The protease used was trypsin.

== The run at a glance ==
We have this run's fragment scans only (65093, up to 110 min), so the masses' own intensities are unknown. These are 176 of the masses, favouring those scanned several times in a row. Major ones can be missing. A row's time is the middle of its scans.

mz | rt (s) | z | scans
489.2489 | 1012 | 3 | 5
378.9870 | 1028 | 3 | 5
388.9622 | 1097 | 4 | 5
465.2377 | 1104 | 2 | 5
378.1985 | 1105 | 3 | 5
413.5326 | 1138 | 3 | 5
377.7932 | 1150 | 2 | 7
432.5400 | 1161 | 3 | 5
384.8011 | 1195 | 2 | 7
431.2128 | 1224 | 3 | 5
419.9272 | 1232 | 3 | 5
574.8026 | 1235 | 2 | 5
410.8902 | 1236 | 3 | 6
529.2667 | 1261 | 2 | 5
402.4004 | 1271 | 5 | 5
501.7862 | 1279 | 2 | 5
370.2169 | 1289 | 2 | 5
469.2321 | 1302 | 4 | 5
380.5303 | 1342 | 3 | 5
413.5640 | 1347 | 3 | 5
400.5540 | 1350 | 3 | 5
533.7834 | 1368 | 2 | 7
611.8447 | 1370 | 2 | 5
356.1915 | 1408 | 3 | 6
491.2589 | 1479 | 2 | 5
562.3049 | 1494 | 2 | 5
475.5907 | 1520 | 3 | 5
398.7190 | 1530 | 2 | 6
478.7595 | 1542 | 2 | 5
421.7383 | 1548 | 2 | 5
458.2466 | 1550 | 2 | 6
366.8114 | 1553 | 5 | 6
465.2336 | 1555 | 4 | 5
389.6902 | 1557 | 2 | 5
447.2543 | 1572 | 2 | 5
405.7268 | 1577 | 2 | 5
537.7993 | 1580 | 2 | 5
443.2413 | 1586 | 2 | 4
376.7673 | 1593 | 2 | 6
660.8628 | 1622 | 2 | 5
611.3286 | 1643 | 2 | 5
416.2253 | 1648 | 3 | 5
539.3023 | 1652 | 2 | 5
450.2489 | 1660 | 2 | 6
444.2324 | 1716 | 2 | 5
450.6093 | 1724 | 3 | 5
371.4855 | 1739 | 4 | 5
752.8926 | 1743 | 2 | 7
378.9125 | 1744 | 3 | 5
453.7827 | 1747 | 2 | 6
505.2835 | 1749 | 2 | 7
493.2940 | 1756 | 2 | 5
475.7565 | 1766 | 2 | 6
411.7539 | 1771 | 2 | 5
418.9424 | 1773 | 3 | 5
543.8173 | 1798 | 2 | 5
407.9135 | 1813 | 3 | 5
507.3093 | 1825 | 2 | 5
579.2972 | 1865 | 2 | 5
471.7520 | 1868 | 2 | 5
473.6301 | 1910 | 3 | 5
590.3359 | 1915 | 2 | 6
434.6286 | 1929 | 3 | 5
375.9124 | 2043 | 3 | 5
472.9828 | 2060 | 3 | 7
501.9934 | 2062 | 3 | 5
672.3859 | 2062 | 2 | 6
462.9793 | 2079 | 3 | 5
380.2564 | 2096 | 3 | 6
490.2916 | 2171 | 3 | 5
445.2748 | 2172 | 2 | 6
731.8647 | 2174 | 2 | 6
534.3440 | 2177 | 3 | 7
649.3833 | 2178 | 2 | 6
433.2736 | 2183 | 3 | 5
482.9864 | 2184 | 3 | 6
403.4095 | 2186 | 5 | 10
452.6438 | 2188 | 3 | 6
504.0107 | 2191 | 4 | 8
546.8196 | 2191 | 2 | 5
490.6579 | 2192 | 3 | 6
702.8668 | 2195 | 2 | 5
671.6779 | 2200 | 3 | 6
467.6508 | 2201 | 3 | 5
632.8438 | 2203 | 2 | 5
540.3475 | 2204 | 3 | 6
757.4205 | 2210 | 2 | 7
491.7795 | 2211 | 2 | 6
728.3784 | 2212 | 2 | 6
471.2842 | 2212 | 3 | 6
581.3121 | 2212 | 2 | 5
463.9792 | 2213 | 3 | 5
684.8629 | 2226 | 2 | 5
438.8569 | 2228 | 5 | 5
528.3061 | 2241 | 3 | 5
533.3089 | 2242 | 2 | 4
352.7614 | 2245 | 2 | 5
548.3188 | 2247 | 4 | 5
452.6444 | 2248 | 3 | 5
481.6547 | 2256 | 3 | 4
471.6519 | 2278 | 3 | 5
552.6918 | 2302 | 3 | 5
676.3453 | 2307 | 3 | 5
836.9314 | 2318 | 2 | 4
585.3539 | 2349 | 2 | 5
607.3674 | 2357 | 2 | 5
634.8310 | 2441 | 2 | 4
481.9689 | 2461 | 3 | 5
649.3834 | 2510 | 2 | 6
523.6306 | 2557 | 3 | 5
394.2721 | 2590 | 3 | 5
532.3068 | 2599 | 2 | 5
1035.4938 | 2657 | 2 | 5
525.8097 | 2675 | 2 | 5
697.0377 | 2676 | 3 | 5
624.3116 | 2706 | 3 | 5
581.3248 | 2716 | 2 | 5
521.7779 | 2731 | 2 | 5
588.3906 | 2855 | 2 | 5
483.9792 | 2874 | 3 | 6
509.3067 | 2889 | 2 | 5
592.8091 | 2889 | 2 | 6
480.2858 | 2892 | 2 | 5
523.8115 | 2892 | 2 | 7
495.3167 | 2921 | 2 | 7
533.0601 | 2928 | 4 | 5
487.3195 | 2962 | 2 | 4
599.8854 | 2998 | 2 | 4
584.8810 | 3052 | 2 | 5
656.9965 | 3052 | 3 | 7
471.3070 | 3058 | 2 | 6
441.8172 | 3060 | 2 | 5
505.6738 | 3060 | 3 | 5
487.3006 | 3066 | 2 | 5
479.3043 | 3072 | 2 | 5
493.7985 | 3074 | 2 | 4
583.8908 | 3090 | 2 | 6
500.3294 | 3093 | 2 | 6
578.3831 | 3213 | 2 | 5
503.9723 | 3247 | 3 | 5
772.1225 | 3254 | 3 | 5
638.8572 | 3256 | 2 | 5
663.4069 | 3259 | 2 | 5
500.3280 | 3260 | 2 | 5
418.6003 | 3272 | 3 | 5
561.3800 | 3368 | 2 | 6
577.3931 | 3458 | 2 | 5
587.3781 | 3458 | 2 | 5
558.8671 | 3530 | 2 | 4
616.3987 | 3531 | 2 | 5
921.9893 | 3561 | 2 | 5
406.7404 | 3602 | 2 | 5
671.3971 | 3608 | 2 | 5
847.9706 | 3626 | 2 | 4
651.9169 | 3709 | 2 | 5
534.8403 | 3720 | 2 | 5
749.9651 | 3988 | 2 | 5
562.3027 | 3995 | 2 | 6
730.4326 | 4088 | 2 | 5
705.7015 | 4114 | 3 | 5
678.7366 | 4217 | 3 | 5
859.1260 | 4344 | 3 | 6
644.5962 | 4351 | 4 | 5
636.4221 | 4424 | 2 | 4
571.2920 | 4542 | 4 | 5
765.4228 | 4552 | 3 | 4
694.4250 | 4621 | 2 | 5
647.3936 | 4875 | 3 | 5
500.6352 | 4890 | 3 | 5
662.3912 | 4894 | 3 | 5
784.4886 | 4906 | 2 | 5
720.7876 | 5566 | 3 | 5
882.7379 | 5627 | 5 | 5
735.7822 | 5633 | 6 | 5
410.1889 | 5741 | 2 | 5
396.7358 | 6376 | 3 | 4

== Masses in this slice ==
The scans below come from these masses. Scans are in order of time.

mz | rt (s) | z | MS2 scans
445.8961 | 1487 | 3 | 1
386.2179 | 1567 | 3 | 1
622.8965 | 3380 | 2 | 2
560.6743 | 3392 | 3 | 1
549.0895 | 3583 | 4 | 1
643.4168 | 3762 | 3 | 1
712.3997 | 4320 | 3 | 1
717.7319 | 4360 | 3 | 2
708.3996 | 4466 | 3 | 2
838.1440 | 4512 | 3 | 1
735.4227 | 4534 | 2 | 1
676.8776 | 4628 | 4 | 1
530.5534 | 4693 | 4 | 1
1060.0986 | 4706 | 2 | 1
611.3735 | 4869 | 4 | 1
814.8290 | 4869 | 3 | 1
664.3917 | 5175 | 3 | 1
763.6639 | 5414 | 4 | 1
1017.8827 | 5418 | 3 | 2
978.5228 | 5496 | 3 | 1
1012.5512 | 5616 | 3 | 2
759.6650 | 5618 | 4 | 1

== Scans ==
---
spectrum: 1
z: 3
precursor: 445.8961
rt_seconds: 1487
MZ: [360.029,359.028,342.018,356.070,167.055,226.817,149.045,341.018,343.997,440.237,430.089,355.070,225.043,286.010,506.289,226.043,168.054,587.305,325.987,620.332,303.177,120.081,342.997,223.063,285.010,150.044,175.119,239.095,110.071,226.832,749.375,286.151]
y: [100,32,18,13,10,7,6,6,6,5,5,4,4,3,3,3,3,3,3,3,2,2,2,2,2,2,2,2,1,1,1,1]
Fragment assignments:
immonium H: 110.071
immonium F: 120.081
y1: 175.119
y2-17: 286.151
y2: 303.177
y3: 440.237
b2: 506.289
y4: 587.305
b3: 620.332
b4: 749.375
Call: [+304.2071]-SNNEFHQR (confidence 90%)

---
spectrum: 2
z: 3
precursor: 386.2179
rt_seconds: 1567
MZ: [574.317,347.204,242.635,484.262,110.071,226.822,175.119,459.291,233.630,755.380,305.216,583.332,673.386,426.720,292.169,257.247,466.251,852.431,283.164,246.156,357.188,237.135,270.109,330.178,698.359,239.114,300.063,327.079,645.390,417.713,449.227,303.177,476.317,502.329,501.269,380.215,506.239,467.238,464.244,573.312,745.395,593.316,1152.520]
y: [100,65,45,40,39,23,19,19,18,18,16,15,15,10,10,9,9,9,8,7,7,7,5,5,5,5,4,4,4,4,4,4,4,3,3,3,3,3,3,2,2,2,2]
Fragment assignments:
immonium H: 110.071
y1: 175.119
y4-18(2+): 233.630
VH internal: 237.135
HT internal: 239.114
y4(2+): 242.635
y2: 246.156
y5-18(2+): 283.164
y5(2+): 292.169
intact tag: 305.216
y3-17: 330.178
y3: 347.204
parent-18(3+): 380.215
b2: 459.291
y4-18: 466.251
y4-17: 467.238
y4: 484.262
b3: 574.317
y5: 583.332
a4: 645.390
b4: 673.386
y6: 698.359
y7: 755.380
Call: [+304.2071]-PGDVHTAR (confidence 99%)

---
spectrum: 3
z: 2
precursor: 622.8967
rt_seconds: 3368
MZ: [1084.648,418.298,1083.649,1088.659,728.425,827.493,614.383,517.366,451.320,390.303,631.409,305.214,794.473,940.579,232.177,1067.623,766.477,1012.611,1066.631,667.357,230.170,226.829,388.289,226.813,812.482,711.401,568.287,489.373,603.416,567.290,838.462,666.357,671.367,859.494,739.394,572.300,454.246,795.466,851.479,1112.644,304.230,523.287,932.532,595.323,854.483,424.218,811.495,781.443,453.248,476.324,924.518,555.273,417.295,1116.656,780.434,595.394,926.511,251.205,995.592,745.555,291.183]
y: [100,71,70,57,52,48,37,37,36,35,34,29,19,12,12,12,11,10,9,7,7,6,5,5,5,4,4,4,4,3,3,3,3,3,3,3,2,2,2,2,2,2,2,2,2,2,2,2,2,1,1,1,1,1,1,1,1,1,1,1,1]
Fragment assignments: -
Call: not identified

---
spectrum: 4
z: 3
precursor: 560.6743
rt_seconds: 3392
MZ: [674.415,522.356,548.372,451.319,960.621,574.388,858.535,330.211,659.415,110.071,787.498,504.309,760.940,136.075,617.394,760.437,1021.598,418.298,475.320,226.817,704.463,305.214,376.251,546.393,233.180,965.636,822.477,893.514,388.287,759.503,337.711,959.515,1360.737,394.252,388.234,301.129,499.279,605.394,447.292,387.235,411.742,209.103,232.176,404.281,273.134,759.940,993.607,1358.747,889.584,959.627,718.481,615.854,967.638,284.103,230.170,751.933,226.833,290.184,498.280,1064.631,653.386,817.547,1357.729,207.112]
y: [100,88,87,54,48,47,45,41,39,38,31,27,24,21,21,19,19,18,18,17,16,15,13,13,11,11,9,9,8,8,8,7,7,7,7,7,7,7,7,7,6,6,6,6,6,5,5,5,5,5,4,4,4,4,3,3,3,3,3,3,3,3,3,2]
Fragment assignments:
immonium H: 110.071
immonium Y: 136.075
HA internal: 209.103
YH-28 internal: 273.134
YH internal: 301.129
intact tag: 305.214
y3(2+): 330.211
b1: 376.251
y4(2+): 411.742
b2: 447.292
y1: 451.319
b3: 504.309
y2: 522.356
b4: 617.394
y3: 659.415
b5: 674.415
a6: 759.503
b6: 787.498
y4: 822.477
b7: 858.535
y5: 893.514
a8: 993.607
b8: 1021.598
Call: [+304.2071]-AAGLGIAYHAK[+304.2071] (confidence 99%)

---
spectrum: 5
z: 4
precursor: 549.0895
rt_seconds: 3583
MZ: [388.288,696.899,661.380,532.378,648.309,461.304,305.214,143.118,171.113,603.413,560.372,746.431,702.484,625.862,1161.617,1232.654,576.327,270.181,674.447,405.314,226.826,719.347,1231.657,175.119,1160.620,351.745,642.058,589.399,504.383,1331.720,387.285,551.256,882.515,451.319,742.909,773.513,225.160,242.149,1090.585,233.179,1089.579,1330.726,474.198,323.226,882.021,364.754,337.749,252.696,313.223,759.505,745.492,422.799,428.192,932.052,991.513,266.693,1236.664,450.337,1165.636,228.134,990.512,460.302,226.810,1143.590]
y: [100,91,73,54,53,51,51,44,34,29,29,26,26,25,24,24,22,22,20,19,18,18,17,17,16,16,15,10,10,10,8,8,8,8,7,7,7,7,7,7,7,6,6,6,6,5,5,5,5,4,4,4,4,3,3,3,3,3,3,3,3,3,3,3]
Fragment assignments:
a2: 143.118
b2: 171.113
y1: 175.119
VAA internal: 242.149
b3: 270.181
intact tag: 305.214
b4(2+): 351.745
PGFGD internal: 474.198
VK[+304.2071]-28 internal: 504.383
VK[+304.2071] internal: 532.378
y5: 551.256
y8(2+): 576.327
K[+304.2071]VA internal: 603.413
y9(2+): 625.862
y13(3+): 642.058
y6: 648.309
y10(2+): 661.380
K[+304.2071]VAA internal: 674.447
y11(2+): 696.899
b4: 702.484
y7: 719.347
y12(2+): 746.431
b10(2+): 773.513
Call: GIVK[+304.2071]VAAVK[+304.2071]APGFGDR (confidence 99%)

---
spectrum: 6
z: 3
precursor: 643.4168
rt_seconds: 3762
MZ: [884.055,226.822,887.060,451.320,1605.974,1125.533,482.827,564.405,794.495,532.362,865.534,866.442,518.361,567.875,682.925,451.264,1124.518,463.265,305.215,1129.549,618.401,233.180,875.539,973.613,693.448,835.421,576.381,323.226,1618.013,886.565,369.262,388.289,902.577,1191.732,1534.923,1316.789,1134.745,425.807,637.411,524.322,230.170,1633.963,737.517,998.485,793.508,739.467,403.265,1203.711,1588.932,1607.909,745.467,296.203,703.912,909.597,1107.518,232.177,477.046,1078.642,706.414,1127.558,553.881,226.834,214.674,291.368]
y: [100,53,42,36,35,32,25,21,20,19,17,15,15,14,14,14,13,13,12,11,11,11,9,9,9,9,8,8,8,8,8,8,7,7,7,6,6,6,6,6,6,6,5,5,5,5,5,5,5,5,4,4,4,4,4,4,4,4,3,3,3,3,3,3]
Fragment assignments:
intact tag: 305.215
b1(2+): 369.262
b2(2+): 425.807
y1: 451.320
b3(2+): 482.827
b4(2+): 532.362
y2: 564.405
b5(2+): 567.875
b6(2+): 618.401
parent-18(3+): 637.411
b7(2+): 682.925
y3: 693.448
b1: 737.517
b8(2+): 739.467
y4: 794.495
y5: 865.534
y7: 1078.642
b5: 1134.745
y8: 1191.732
Call: [+304.2071]-K[+304.2071]INVATELK[+304.2071] (confidence 99%)

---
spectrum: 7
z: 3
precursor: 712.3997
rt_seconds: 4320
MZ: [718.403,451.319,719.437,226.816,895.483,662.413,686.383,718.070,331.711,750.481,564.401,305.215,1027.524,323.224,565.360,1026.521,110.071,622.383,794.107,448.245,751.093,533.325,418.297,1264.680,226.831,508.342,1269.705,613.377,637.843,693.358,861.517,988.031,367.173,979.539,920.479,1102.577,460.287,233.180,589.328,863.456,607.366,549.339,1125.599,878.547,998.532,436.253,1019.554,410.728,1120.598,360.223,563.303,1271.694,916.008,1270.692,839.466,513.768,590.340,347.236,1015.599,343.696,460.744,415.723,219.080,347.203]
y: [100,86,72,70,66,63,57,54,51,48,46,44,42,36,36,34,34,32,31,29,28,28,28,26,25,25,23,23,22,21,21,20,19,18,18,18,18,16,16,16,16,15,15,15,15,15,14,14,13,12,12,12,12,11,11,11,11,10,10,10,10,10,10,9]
Fragment assignments:
immonium H: 110.071
intact tag: 305.215
THQ internal: 367.173
b1: 418.297
y1: 451.319
b2: 533.325
y2: 564.401
b3: 590.340
b9(2+): 693.358
b4: 718.403
y3: 750.481
y4-17: 861.517
y4: 878.547
b5: 920.479
y5: 1015.599
b6: 1019.554
b7-18: 1102.577
b7: 1120.598
Call: [+304.2071]-IDGQW[+15.9949]VTHQWLK[+304.2071] (confidence 90%)

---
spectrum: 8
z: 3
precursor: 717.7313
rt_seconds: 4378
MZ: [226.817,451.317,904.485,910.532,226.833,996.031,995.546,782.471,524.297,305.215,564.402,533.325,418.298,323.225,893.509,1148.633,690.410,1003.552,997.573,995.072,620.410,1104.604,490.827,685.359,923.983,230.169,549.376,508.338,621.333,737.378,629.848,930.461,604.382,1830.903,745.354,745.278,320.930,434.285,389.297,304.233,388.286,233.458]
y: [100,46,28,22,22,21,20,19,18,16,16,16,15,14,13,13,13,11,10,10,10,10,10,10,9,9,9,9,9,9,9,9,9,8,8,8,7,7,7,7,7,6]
Compared with scan 7, this peptide measures about 15.99 Da heavier. The peaks in common include that scan's b1, b2, y1 and y2.
Fragment assignments:
intact tag: 305.215
b1: 418.298
y1: 451.317
y5(2+): 524.297
b2: 533.325
y2: 564.402
b8(2+): 621.333
b9(2+): 685.359
y3: 782.471
y4-17: 893.509
b5: 904.485
y4: 910.532
b6: 1003.552
b7: 1104.604
y6: 1148.633
Call: [+304.2071]-IDGQWVTHQW[+31.9898]LK[+304.2071] (confidence 90%)

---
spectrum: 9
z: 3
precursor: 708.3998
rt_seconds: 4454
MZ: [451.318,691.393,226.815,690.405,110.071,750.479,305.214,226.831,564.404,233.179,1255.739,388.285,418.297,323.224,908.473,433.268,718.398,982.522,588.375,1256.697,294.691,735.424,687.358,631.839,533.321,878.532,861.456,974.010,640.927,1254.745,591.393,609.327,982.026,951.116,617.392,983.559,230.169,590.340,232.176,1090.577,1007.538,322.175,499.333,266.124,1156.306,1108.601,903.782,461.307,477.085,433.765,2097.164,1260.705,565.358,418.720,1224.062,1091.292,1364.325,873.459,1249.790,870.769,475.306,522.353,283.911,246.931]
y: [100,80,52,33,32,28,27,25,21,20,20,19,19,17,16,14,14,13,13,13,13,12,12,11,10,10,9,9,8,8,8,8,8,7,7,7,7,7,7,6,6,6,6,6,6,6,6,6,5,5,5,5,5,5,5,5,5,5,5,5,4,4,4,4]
Relative to scan 7, this peptide measures about 12.00 Da lighter. Recurring here: scan 7's b1, b2, b3, b4, y1, y2, y3 and y4. Moved by the same mass, divided by the ion's charge: that scan's b5 to 908.473, b6 to 1007.538, b7 to 1108.601, b9(2+) to 687.358.
Fragment assignments:
immonium H: 110.071
intact tag: 305.214
b1: 418.297
y1: 451.318
b2: 533.321
y2: 564.404
b3: 590.340
b9(2+): 687.358
a4: 690.405
b4: 718.398
y3: 750.479
y4: 878.532
b5: 908.473
b6: 1007.538
b7-18: 1090.577
b7: 1108.601
Call: [+304.2071]-IDGQW[+3.9949]VTHQWLK[+304.2071] (confidence 90%)

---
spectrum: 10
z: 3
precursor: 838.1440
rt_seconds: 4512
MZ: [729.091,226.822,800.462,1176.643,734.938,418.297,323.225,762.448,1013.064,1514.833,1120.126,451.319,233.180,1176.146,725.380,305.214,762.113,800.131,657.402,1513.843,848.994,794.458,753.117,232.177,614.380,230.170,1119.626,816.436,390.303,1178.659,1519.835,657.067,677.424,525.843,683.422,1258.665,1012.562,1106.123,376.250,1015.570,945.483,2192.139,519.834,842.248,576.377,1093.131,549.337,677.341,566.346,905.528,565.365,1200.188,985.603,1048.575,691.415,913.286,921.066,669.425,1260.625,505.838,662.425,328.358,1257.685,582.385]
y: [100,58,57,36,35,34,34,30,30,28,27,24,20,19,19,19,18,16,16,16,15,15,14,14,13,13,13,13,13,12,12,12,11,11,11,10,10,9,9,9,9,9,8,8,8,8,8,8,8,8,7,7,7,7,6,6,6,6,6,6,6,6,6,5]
Fragment assignments:
intact tag: 305.214
a1: 390.303
b1: 418.297
y1: 451.319
b4(2+): 519.834
y2: 566.346
b5(2+): 576.377
b7(2+): 677.424
b8(2+): 734.938
y4: 816.436
b10(2+): 848.994
y5: 945.483
y8: 1260.625
Call: [+304.2071]-LK[+304.2071]GMLTTDVESYDK[+304.2071] (confidence 99%)

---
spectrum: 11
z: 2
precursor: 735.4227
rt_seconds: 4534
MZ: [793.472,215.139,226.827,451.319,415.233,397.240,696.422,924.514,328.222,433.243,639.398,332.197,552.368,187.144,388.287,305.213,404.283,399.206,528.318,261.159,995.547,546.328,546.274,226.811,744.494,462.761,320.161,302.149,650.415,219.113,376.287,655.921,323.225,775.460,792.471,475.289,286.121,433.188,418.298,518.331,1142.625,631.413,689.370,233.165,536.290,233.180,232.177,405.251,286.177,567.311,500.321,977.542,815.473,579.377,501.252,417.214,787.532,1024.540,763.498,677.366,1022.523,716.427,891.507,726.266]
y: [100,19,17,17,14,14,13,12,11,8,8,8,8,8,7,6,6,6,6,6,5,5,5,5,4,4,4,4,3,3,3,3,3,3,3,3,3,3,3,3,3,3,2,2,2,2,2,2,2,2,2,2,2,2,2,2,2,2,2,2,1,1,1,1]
Fragment assignments:
a2: 187.144
b2: 215.139
FA internal: 219.113
IF-28 internal: 233.165
IF internal: 261.159
MPG internal: 286.121
intact tag: 305.213
b3: 328.222
IFA internal: 332.197
y5(2+): 397.240
y1: 451.319
y6(2+): 462.761
b4: 475.289
a5: 518.331
b5-18: 528.318
b5: 546.328
y2: 552.368
y3: 639.398
b6: 677.366
y4: 696.422
y5-18: 775.460
y5: 793.472
y6: 924.514
y7-18: 977.542
y7: 995.547
y8: 1142.625
Call: TLIFAMPGSTK[+304.2071] (confidence 99%)

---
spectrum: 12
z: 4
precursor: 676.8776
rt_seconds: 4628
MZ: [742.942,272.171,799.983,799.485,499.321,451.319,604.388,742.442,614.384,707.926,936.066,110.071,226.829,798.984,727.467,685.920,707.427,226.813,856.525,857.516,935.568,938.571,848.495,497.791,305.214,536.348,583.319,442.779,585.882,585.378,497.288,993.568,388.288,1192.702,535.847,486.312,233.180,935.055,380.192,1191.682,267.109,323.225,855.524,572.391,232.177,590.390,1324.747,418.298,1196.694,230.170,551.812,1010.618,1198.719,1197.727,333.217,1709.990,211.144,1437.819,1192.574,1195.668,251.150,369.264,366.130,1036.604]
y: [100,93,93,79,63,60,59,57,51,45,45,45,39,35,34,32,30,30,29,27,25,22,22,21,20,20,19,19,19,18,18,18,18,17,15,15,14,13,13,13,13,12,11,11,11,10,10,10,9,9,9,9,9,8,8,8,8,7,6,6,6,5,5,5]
Fragment assignments:
y2: 272.171
intact tag: 305.214
DYS internal: 366.130
b2(2+): 442.779
b3(2+): 499.321
y5: 583.319
b5(2+): 604.388
b6(2+): 685.920
b8(2+): 799.983
Call: [+304.2071]-M[+15.9949]K[+304.2071]LPIYLDYSATTPVDPR (confidence 90%)

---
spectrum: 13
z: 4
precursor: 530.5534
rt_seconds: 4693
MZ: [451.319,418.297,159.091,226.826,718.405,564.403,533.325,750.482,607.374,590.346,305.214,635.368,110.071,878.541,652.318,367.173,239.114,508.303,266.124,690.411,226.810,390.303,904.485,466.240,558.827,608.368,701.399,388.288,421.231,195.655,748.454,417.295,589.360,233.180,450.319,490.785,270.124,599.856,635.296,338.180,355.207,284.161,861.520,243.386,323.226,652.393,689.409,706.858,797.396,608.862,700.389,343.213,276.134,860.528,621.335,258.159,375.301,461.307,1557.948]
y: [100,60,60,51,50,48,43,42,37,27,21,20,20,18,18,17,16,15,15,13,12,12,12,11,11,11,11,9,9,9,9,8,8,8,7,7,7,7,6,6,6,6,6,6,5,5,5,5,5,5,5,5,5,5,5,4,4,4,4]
Against scan 9, this peptide measures about 3.99 Da lighter. Recurring here: scan 9's b1, b2, b3, b4, y1, y2, y3 and y4. Moved by the same mass: that scan's b5 to 904.485.
Fragment assignments:
immonium H: 110.071
immonium W: 159.091
TH internal: 239.114
HQ internal: 266.124
intact tag: 305.214
VTH internal: 338.180
THQ internal: 367.173
a1: 390.303
b1: 418.297
y1: 451.319
VTHQ internal: 466.240
y5(2+): 508.303
b2: 533.325
y6(2+): 558.827
y2: 564.403
b3: 590.346
b8(2+): 621.335
a4: 690.411
b4-18: 700.389
y8(2+): 701.399
b4: 718.405
y3: 750.482
y4-18: 860.528
y4-17: 861.520
y4: 878.541
b5: 904.485
Call: [+304.2071]-IDGQWVTHQWLK[+304.2071] (confidence 99%)

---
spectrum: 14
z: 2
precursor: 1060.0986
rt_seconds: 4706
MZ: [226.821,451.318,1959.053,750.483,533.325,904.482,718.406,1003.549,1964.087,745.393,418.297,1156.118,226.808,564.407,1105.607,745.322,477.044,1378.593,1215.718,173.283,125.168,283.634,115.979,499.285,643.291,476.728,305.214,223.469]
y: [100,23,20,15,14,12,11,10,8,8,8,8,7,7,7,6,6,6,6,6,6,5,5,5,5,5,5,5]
Same neutral mass as scan 13, in a different charge state and at about the same time. The peaks in common include that scan's b1, b2, b4, b5, y1, y2 and y3.
Fragment assignments:
intact tag: 305.214
b1: 418.297
y1: 451.318
b2: 533.325
y2: 564.407
b4: 718.406
y3: 750.483
b5: 904.482
b6: 1003.549
y7: 1215.718
Call: [+304.2071]-IDGQWVTHQWLK[+304.2071] (confidence 99%)

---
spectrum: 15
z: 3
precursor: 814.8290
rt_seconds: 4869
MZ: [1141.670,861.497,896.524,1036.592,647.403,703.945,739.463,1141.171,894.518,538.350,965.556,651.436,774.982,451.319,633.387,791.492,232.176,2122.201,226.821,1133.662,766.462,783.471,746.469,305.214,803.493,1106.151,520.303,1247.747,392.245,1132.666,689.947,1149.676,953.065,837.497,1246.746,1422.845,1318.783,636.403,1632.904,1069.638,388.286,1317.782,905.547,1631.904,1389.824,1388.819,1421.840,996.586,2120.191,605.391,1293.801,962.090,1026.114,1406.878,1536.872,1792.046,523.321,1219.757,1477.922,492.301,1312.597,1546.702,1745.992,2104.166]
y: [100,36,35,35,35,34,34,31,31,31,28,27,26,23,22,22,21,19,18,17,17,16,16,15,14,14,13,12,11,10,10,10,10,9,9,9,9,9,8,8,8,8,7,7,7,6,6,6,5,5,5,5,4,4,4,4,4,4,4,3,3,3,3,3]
Fragment assignments:
intact tag: 305.214
b1: 392.245
y1: 451.319
b2: 520.303
y2: 538.350
a3: 605.391
b3: 633.387
b6(2+): 647.403
y3: 651.436
b7(2+): 703.945
b8(2+): 739.463
b4: 746.469
y4: 766.462
b9(2+): 774.982
y10(2+): 791.492
b10(2+): 803.493
y5: 837.497
b5: 861.497
y6: 894.518
b12(2+): 896.524
y12(2+): 905.547
b13(2+): 953.065
y13(2+): 962.090
y7: 965.556
b14(2+): 996.586
y14(2+): 1026.114
y8: 1036.592
y9: 1149.676
b6: 1293.801
b7: 1406.878
b8: 1477.922
b12: 1792.046
Call: [+304.2071]-SQLIDK[+304.2071]IAAGADISK[+304.2071] (confidence 99%)

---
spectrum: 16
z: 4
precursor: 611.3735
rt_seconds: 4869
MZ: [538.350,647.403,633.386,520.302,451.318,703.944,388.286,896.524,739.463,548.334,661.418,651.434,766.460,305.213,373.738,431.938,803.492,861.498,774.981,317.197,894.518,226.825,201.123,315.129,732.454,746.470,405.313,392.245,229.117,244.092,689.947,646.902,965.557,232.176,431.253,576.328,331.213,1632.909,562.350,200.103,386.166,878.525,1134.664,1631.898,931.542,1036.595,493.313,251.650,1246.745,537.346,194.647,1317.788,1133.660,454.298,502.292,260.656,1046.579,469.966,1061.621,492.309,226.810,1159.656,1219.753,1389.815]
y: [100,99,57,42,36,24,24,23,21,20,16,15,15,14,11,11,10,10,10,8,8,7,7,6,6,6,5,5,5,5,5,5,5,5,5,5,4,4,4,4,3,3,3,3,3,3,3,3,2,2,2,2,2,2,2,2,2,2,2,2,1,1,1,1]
Same neutral mass as scan 15, in a different charge state and at about the same time. Shared peaks include scan 15's b12(2+), y1, y2, y3, y4, y6, y7 and y8.
Fragment assignments:
AAG internal: 200.103
IS internal: 201.123
ID internal: 229.117
GAD internal: 244.092
intact tag: 305.213
AGAD internal: 315.129
b1: 392.245
y1: 451.318
a2: 492.309
b2-18: 502.292
b2: 520.302
y2: 538.350
DK[+304.2071] internal: 548.334
b3: 633.386
b6(2+): 647.403
y3: 651.434
IDK[+304.2071] internal: 661.418
b7(2+): 703.944
DK[+304.2071]IA internal: 732.454
b8(2+): 739.463
b4: 746.470
y4: 766.460
b9(2+): 774.981
b10(2+): 803.492
b5: 861.498
y6: 894.518
b12(2+): 896.524
y7: 965.557
y8: 1036.595
Call: [+304.2071]-SQLIDK[+304.2071]IAAGADISK[+304.2071] (confidence 99%)

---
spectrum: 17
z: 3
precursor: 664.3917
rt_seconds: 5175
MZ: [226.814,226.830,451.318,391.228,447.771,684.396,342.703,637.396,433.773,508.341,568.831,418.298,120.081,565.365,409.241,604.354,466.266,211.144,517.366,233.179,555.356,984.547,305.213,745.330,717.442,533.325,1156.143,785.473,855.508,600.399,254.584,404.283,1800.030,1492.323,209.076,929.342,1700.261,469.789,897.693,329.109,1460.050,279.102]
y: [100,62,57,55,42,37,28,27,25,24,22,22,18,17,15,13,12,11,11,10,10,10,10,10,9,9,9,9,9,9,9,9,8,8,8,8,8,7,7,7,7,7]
Fragment assignments:
immonium F: 120.081
PL internal: 211.144
intact tag: 305.213
b3(2+): 342.703
b4(2+): 391.228
b1: 418.298
b5(2+): 447.771
y1: 451.318
b2: 555.356
b7(2+): 568.831
b8(2+): 604.354
y2: 637.396
b3: 684.396
y4: 855.508
y5: 984.547
Call: [+304.2071]-LHEPLIEAFWK[+304.2071] (confidence 99%)

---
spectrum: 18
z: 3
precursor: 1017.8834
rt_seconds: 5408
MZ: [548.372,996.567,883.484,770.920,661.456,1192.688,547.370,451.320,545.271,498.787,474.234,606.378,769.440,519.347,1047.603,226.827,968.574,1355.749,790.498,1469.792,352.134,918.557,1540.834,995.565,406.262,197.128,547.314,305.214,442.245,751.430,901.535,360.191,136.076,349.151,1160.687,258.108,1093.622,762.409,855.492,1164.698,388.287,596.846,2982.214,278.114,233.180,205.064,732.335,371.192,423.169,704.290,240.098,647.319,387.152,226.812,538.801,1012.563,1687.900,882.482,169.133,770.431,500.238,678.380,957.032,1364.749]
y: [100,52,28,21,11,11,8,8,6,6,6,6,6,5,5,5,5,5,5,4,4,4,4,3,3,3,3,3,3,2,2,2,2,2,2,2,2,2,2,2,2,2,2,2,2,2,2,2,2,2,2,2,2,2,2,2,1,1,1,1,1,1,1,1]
Fragment assignments:
immonium Y: 136.076
PV-28 internal: 169.133
PV internal: 197.128
GM[+15.9949] internal: 205.064
EQ-18 internal: 240.098
EQ internal: 258.108
YN internal: 278.114
intact tag: 305.214
YNA internal: 349.151
FGM[+15.9949] internal: 352.134
PVY internal: 360.191
IEQ internal: 371.192
EQE internal: 387.152
b1: 406.262
AFGM[+15.9949] internal: 423.169
y1: 451.320
PVYN internal: 474.234
IEQE internal: 500.238
b2: 519.347
PVYNA internal: 545.271
y2: 548.372
b3: 606.378
y3: 661.456
b4-18: 751.430
b4: 769.440
y4: 790.498
a5: 855.492
b5: 883.484
y5-17: 901.535
y5: 918.557
a6: 968.574
b6: 996.567
y6: 1047.603
b7: 1093.622
y7: 1160.687
a8: 1164.698
b8: 1192.688
b9: 1355.749
y9: 1364.749
b10: 1469.792
b11: 1540.834
b12: 1687.900
Call: [+304.2071]-TISYNLPVYNAFGM[+15.9949]IEQEIPK[+304.2071] (confidence 99%)

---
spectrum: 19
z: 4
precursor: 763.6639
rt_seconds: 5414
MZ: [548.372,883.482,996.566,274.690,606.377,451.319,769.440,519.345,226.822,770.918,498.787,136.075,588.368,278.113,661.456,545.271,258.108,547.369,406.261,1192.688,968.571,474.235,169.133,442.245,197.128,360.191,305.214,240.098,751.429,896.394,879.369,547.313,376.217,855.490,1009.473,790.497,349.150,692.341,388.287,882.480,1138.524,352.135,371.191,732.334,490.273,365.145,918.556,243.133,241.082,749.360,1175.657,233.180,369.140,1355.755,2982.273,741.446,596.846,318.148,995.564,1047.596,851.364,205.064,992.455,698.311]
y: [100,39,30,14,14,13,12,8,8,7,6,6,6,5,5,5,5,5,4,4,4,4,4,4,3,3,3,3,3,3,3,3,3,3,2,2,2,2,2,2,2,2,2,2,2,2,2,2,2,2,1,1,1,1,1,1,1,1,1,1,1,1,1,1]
Same neutral mass as scan 18, in a different charge state and at about the same time. Shared peaks include that scan's b8, b9, y1, y2, y3, y4, y5 and y6.
Fragment assignments:
immonium Y: 136.075
PV-28 internal: 169.133
PV internal: 197.128
GM[+15.9949] internal: 205.064
EQ-18 internal: 240.098
IE internal: 243.133
EQ internal: 258.108
y2(2+): 274.690
YN internal: 278.113
intact tag: 305.214
GM[+15.9949]I internal: 318.148
YNA internal: 349.150
FGM[+15.9949] internal: 352.135
PVY internal: 360.191
SYN internal: 365.145
IEQ internal: 371.191
b1: 406.261
y1: 451.319
PVYN internal: 474.235
b2: 519.345
PVYNA internal: 545.271
y2: 548.372
b3-18: 588.368
b3: 606.377
y3: 661.456
PVYNAF internal: 692.341
a4: 741.446
b4-18: 751.429
b4: 769.440
y4: 790.497
a5: 855.490
b5: 883.482
y5: 918.556
a6: 968.571
b6: 996.566
y6: 1047.596
b8-17: 1175.657
b8: 1192.688
b9: 1355.755
Call: [+304.2071]-TISYNLPVYNAFGM[+15.9949]IEQEIPK[+304.2071] (confidence 99%)

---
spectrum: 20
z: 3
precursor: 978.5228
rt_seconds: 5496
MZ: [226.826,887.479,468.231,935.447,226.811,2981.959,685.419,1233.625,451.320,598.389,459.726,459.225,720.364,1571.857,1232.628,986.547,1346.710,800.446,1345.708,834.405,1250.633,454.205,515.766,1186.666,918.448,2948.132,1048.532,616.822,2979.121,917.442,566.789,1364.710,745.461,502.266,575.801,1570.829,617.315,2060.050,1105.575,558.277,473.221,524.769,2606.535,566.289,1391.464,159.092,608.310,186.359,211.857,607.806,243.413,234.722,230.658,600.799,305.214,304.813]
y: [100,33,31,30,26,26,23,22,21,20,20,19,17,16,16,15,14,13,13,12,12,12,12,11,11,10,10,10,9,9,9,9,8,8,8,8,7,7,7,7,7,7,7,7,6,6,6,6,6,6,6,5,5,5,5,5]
Fragment assignments:
immonium W: 159.092
intact tag: 305.214
y1: 451.320
y2: 598.389
y3: 685.419
b3: 720.364
y4: 800.446
b4: 834.405
y5: 887.479
b5-18: 917.442
b5: 935.447
y6: 986.547
b6: 1048.532
y8: 1186.666
b8-18: 1232.628
b8-18 13C: 1233.625
b8: 1250.633
b9-18: 1345.708
b9-18 13C: 1346.710
y11: 1570.829
Call: [+304.2071]-NWDNTITTIPTWSLVSDSFK[+304.2071] (confidence 99%)

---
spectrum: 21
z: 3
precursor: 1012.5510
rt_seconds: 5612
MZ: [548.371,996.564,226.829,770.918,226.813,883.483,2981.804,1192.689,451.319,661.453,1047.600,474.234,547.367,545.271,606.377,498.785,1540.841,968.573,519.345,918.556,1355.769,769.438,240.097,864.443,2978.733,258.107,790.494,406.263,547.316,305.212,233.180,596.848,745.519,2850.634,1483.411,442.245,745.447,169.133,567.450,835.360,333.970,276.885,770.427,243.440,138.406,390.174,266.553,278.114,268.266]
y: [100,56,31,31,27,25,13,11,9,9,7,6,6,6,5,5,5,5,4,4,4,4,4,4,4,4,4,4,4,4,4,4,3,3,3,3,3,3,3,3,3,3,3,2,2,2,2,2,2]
Relative to scan 19, the neutral mass is about 16.00 Da lighter. Shared peaks include that scan's b6, b8, y1, y2, y3, y4, y5 and y6.
Fragment assignments:
EQ-18 internal: 240.097
EQ internal: 258.107
YN internal: 278.114
intact tag: 305.212
NAFG internal: 390.174
b1: 406.263
y1: 451.319
PVYN internal: 474.234
b2: 519.345
PVYNA internal: 545.271
y2: 548.371
b3: 606.377
y3: 661.453
b4: 769.438
y4: 790.494
b5: 883.483
y5: 918.556
a6: 968.573
b6: 996.564
y6: 1047.600
b8: 1192.689
b11: 1540.841
Call: [+304.2071]-TISYNLPVYNAFGMIEQEIPK[+304.2071] (confidence 99%)

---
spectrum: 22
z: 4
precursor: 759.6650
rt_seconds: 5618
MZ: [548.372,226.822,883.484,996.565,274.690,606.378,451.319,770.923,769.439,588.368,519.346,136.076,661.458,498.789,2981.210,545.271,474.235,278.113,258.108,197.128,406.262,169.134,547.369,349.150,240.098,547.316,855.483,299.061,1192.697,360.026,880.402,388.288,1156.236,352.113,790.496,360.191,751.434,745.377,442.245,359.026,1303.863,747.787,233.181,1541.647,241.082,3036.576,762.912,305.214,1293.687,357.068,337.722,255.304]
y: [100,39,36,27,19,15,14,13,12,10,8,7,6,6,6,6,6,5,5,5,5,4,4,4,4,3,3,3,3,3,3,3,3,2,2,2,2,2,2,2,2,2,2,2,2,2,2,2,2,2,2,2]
The same neutral mass as scan 21, in a different charge state and at about the same time. Recurring here: that scan's b4, b5, b6, b8, y1, y2, y3 and y4.
Fragment assignments:
immonium Y: 136.076
PV-28 internal: 169.134
PV internal: 197.128
EQ-18 internal: 240.098
EQ internal: 258.108
y2(2+): 274.690
YN internal: 278.113
intact tag: 305.214
YNA internal: 349.150
PVY internal: 360.191
b1: 406.262
y1: 451.319
PVYN internal: 474.235
b2: 519.346
PVYNA internal: 545.271
y2: 548.372
b3-18: 588.368
b3: 606.378
y3: 661.458
b4-18: 751.434
b4: 769.439
y4: 790.496
b5: 883.484
b6: 996.565
b8: 1192.697
Call: [+304.2071]-TISYNLPVYNAFGMIEQEIPK[+304.2071] (confidence 99%)

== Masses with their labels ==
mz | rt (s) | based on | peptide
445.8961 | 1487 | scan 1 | [+304.2071]-SNNEFHQR
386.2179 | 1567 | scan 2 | [+304.2071]-PGDVHTAR
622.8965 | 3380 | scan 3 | unknown
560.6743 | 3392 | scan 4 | [+304.2071]-AAGLGIAYHAK[+304.2071]
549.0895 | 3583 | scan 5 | GIVK[+304.2071]VAAVK[+304.2071]APGFGDR
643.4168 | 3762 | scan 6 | [+304.2071]-K[+304.2071]INVATELK[+304.2071]
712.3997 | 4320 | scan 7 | [+304.2071]-IDGQW[+15.9949]VTHQWLK[+304.2071]
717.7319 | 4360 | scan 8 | [+304.2071]-IDGQWVTHQW[+31.9898]LK[+304.2071]
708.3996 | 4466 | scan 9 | [+304.2071]-IDGQW[+3.9949]VTHQWLK[+304.2071]
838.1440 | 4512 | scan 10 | [+304.2071]-LK[+304.2071]GMLTTDVESYDK[+304.2071]
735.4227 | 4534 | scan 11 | TLIFAMPGSTK[+304.2071]
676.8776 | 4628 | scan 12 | [+304.2071]-M[+15.9949]K[+304.2071]LPIYLDYSATTPVDPR
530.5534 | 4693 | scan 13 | [+304.2071]-IDGQWVTHQWLK[+304.2071]
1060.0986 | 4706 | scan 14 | [+304.2071]-IDGQWVTHQWLK[+304.2071]
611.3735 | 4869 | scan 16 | [+304.2071]-SQLIDK[+304.2071]IAAGADISK[+304.2071]
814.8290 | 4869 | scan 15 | [+304.2071]-SQLIDK[+304.2071]IAAGADISK[+304.2071]
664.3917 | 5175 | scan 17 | [+304.2071]-LHEPLIEAFWK[+304.2071]
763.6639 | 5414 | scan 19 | [+304.2071]-TISYNLPVYNAFGM[+15.9949]IEQEIPK[+304.2071]
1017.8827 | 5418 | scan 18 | [+304.2071]-TISYNLPVYNAFGM[+15.9949]IEQEIPK[+304.2071]
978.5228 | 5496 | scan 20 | [+304.2071]-NWDNTITTIPTWSLVSDSFK[+304.2071]
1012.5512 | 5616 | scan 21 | [+304.2071]-TISYNLPVYNAFGMIEQEIPK[+304.2071]
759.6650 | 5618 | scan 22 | [+304.2071]-TISYNLPVYNAFGMIEQEIPK[+304.2071]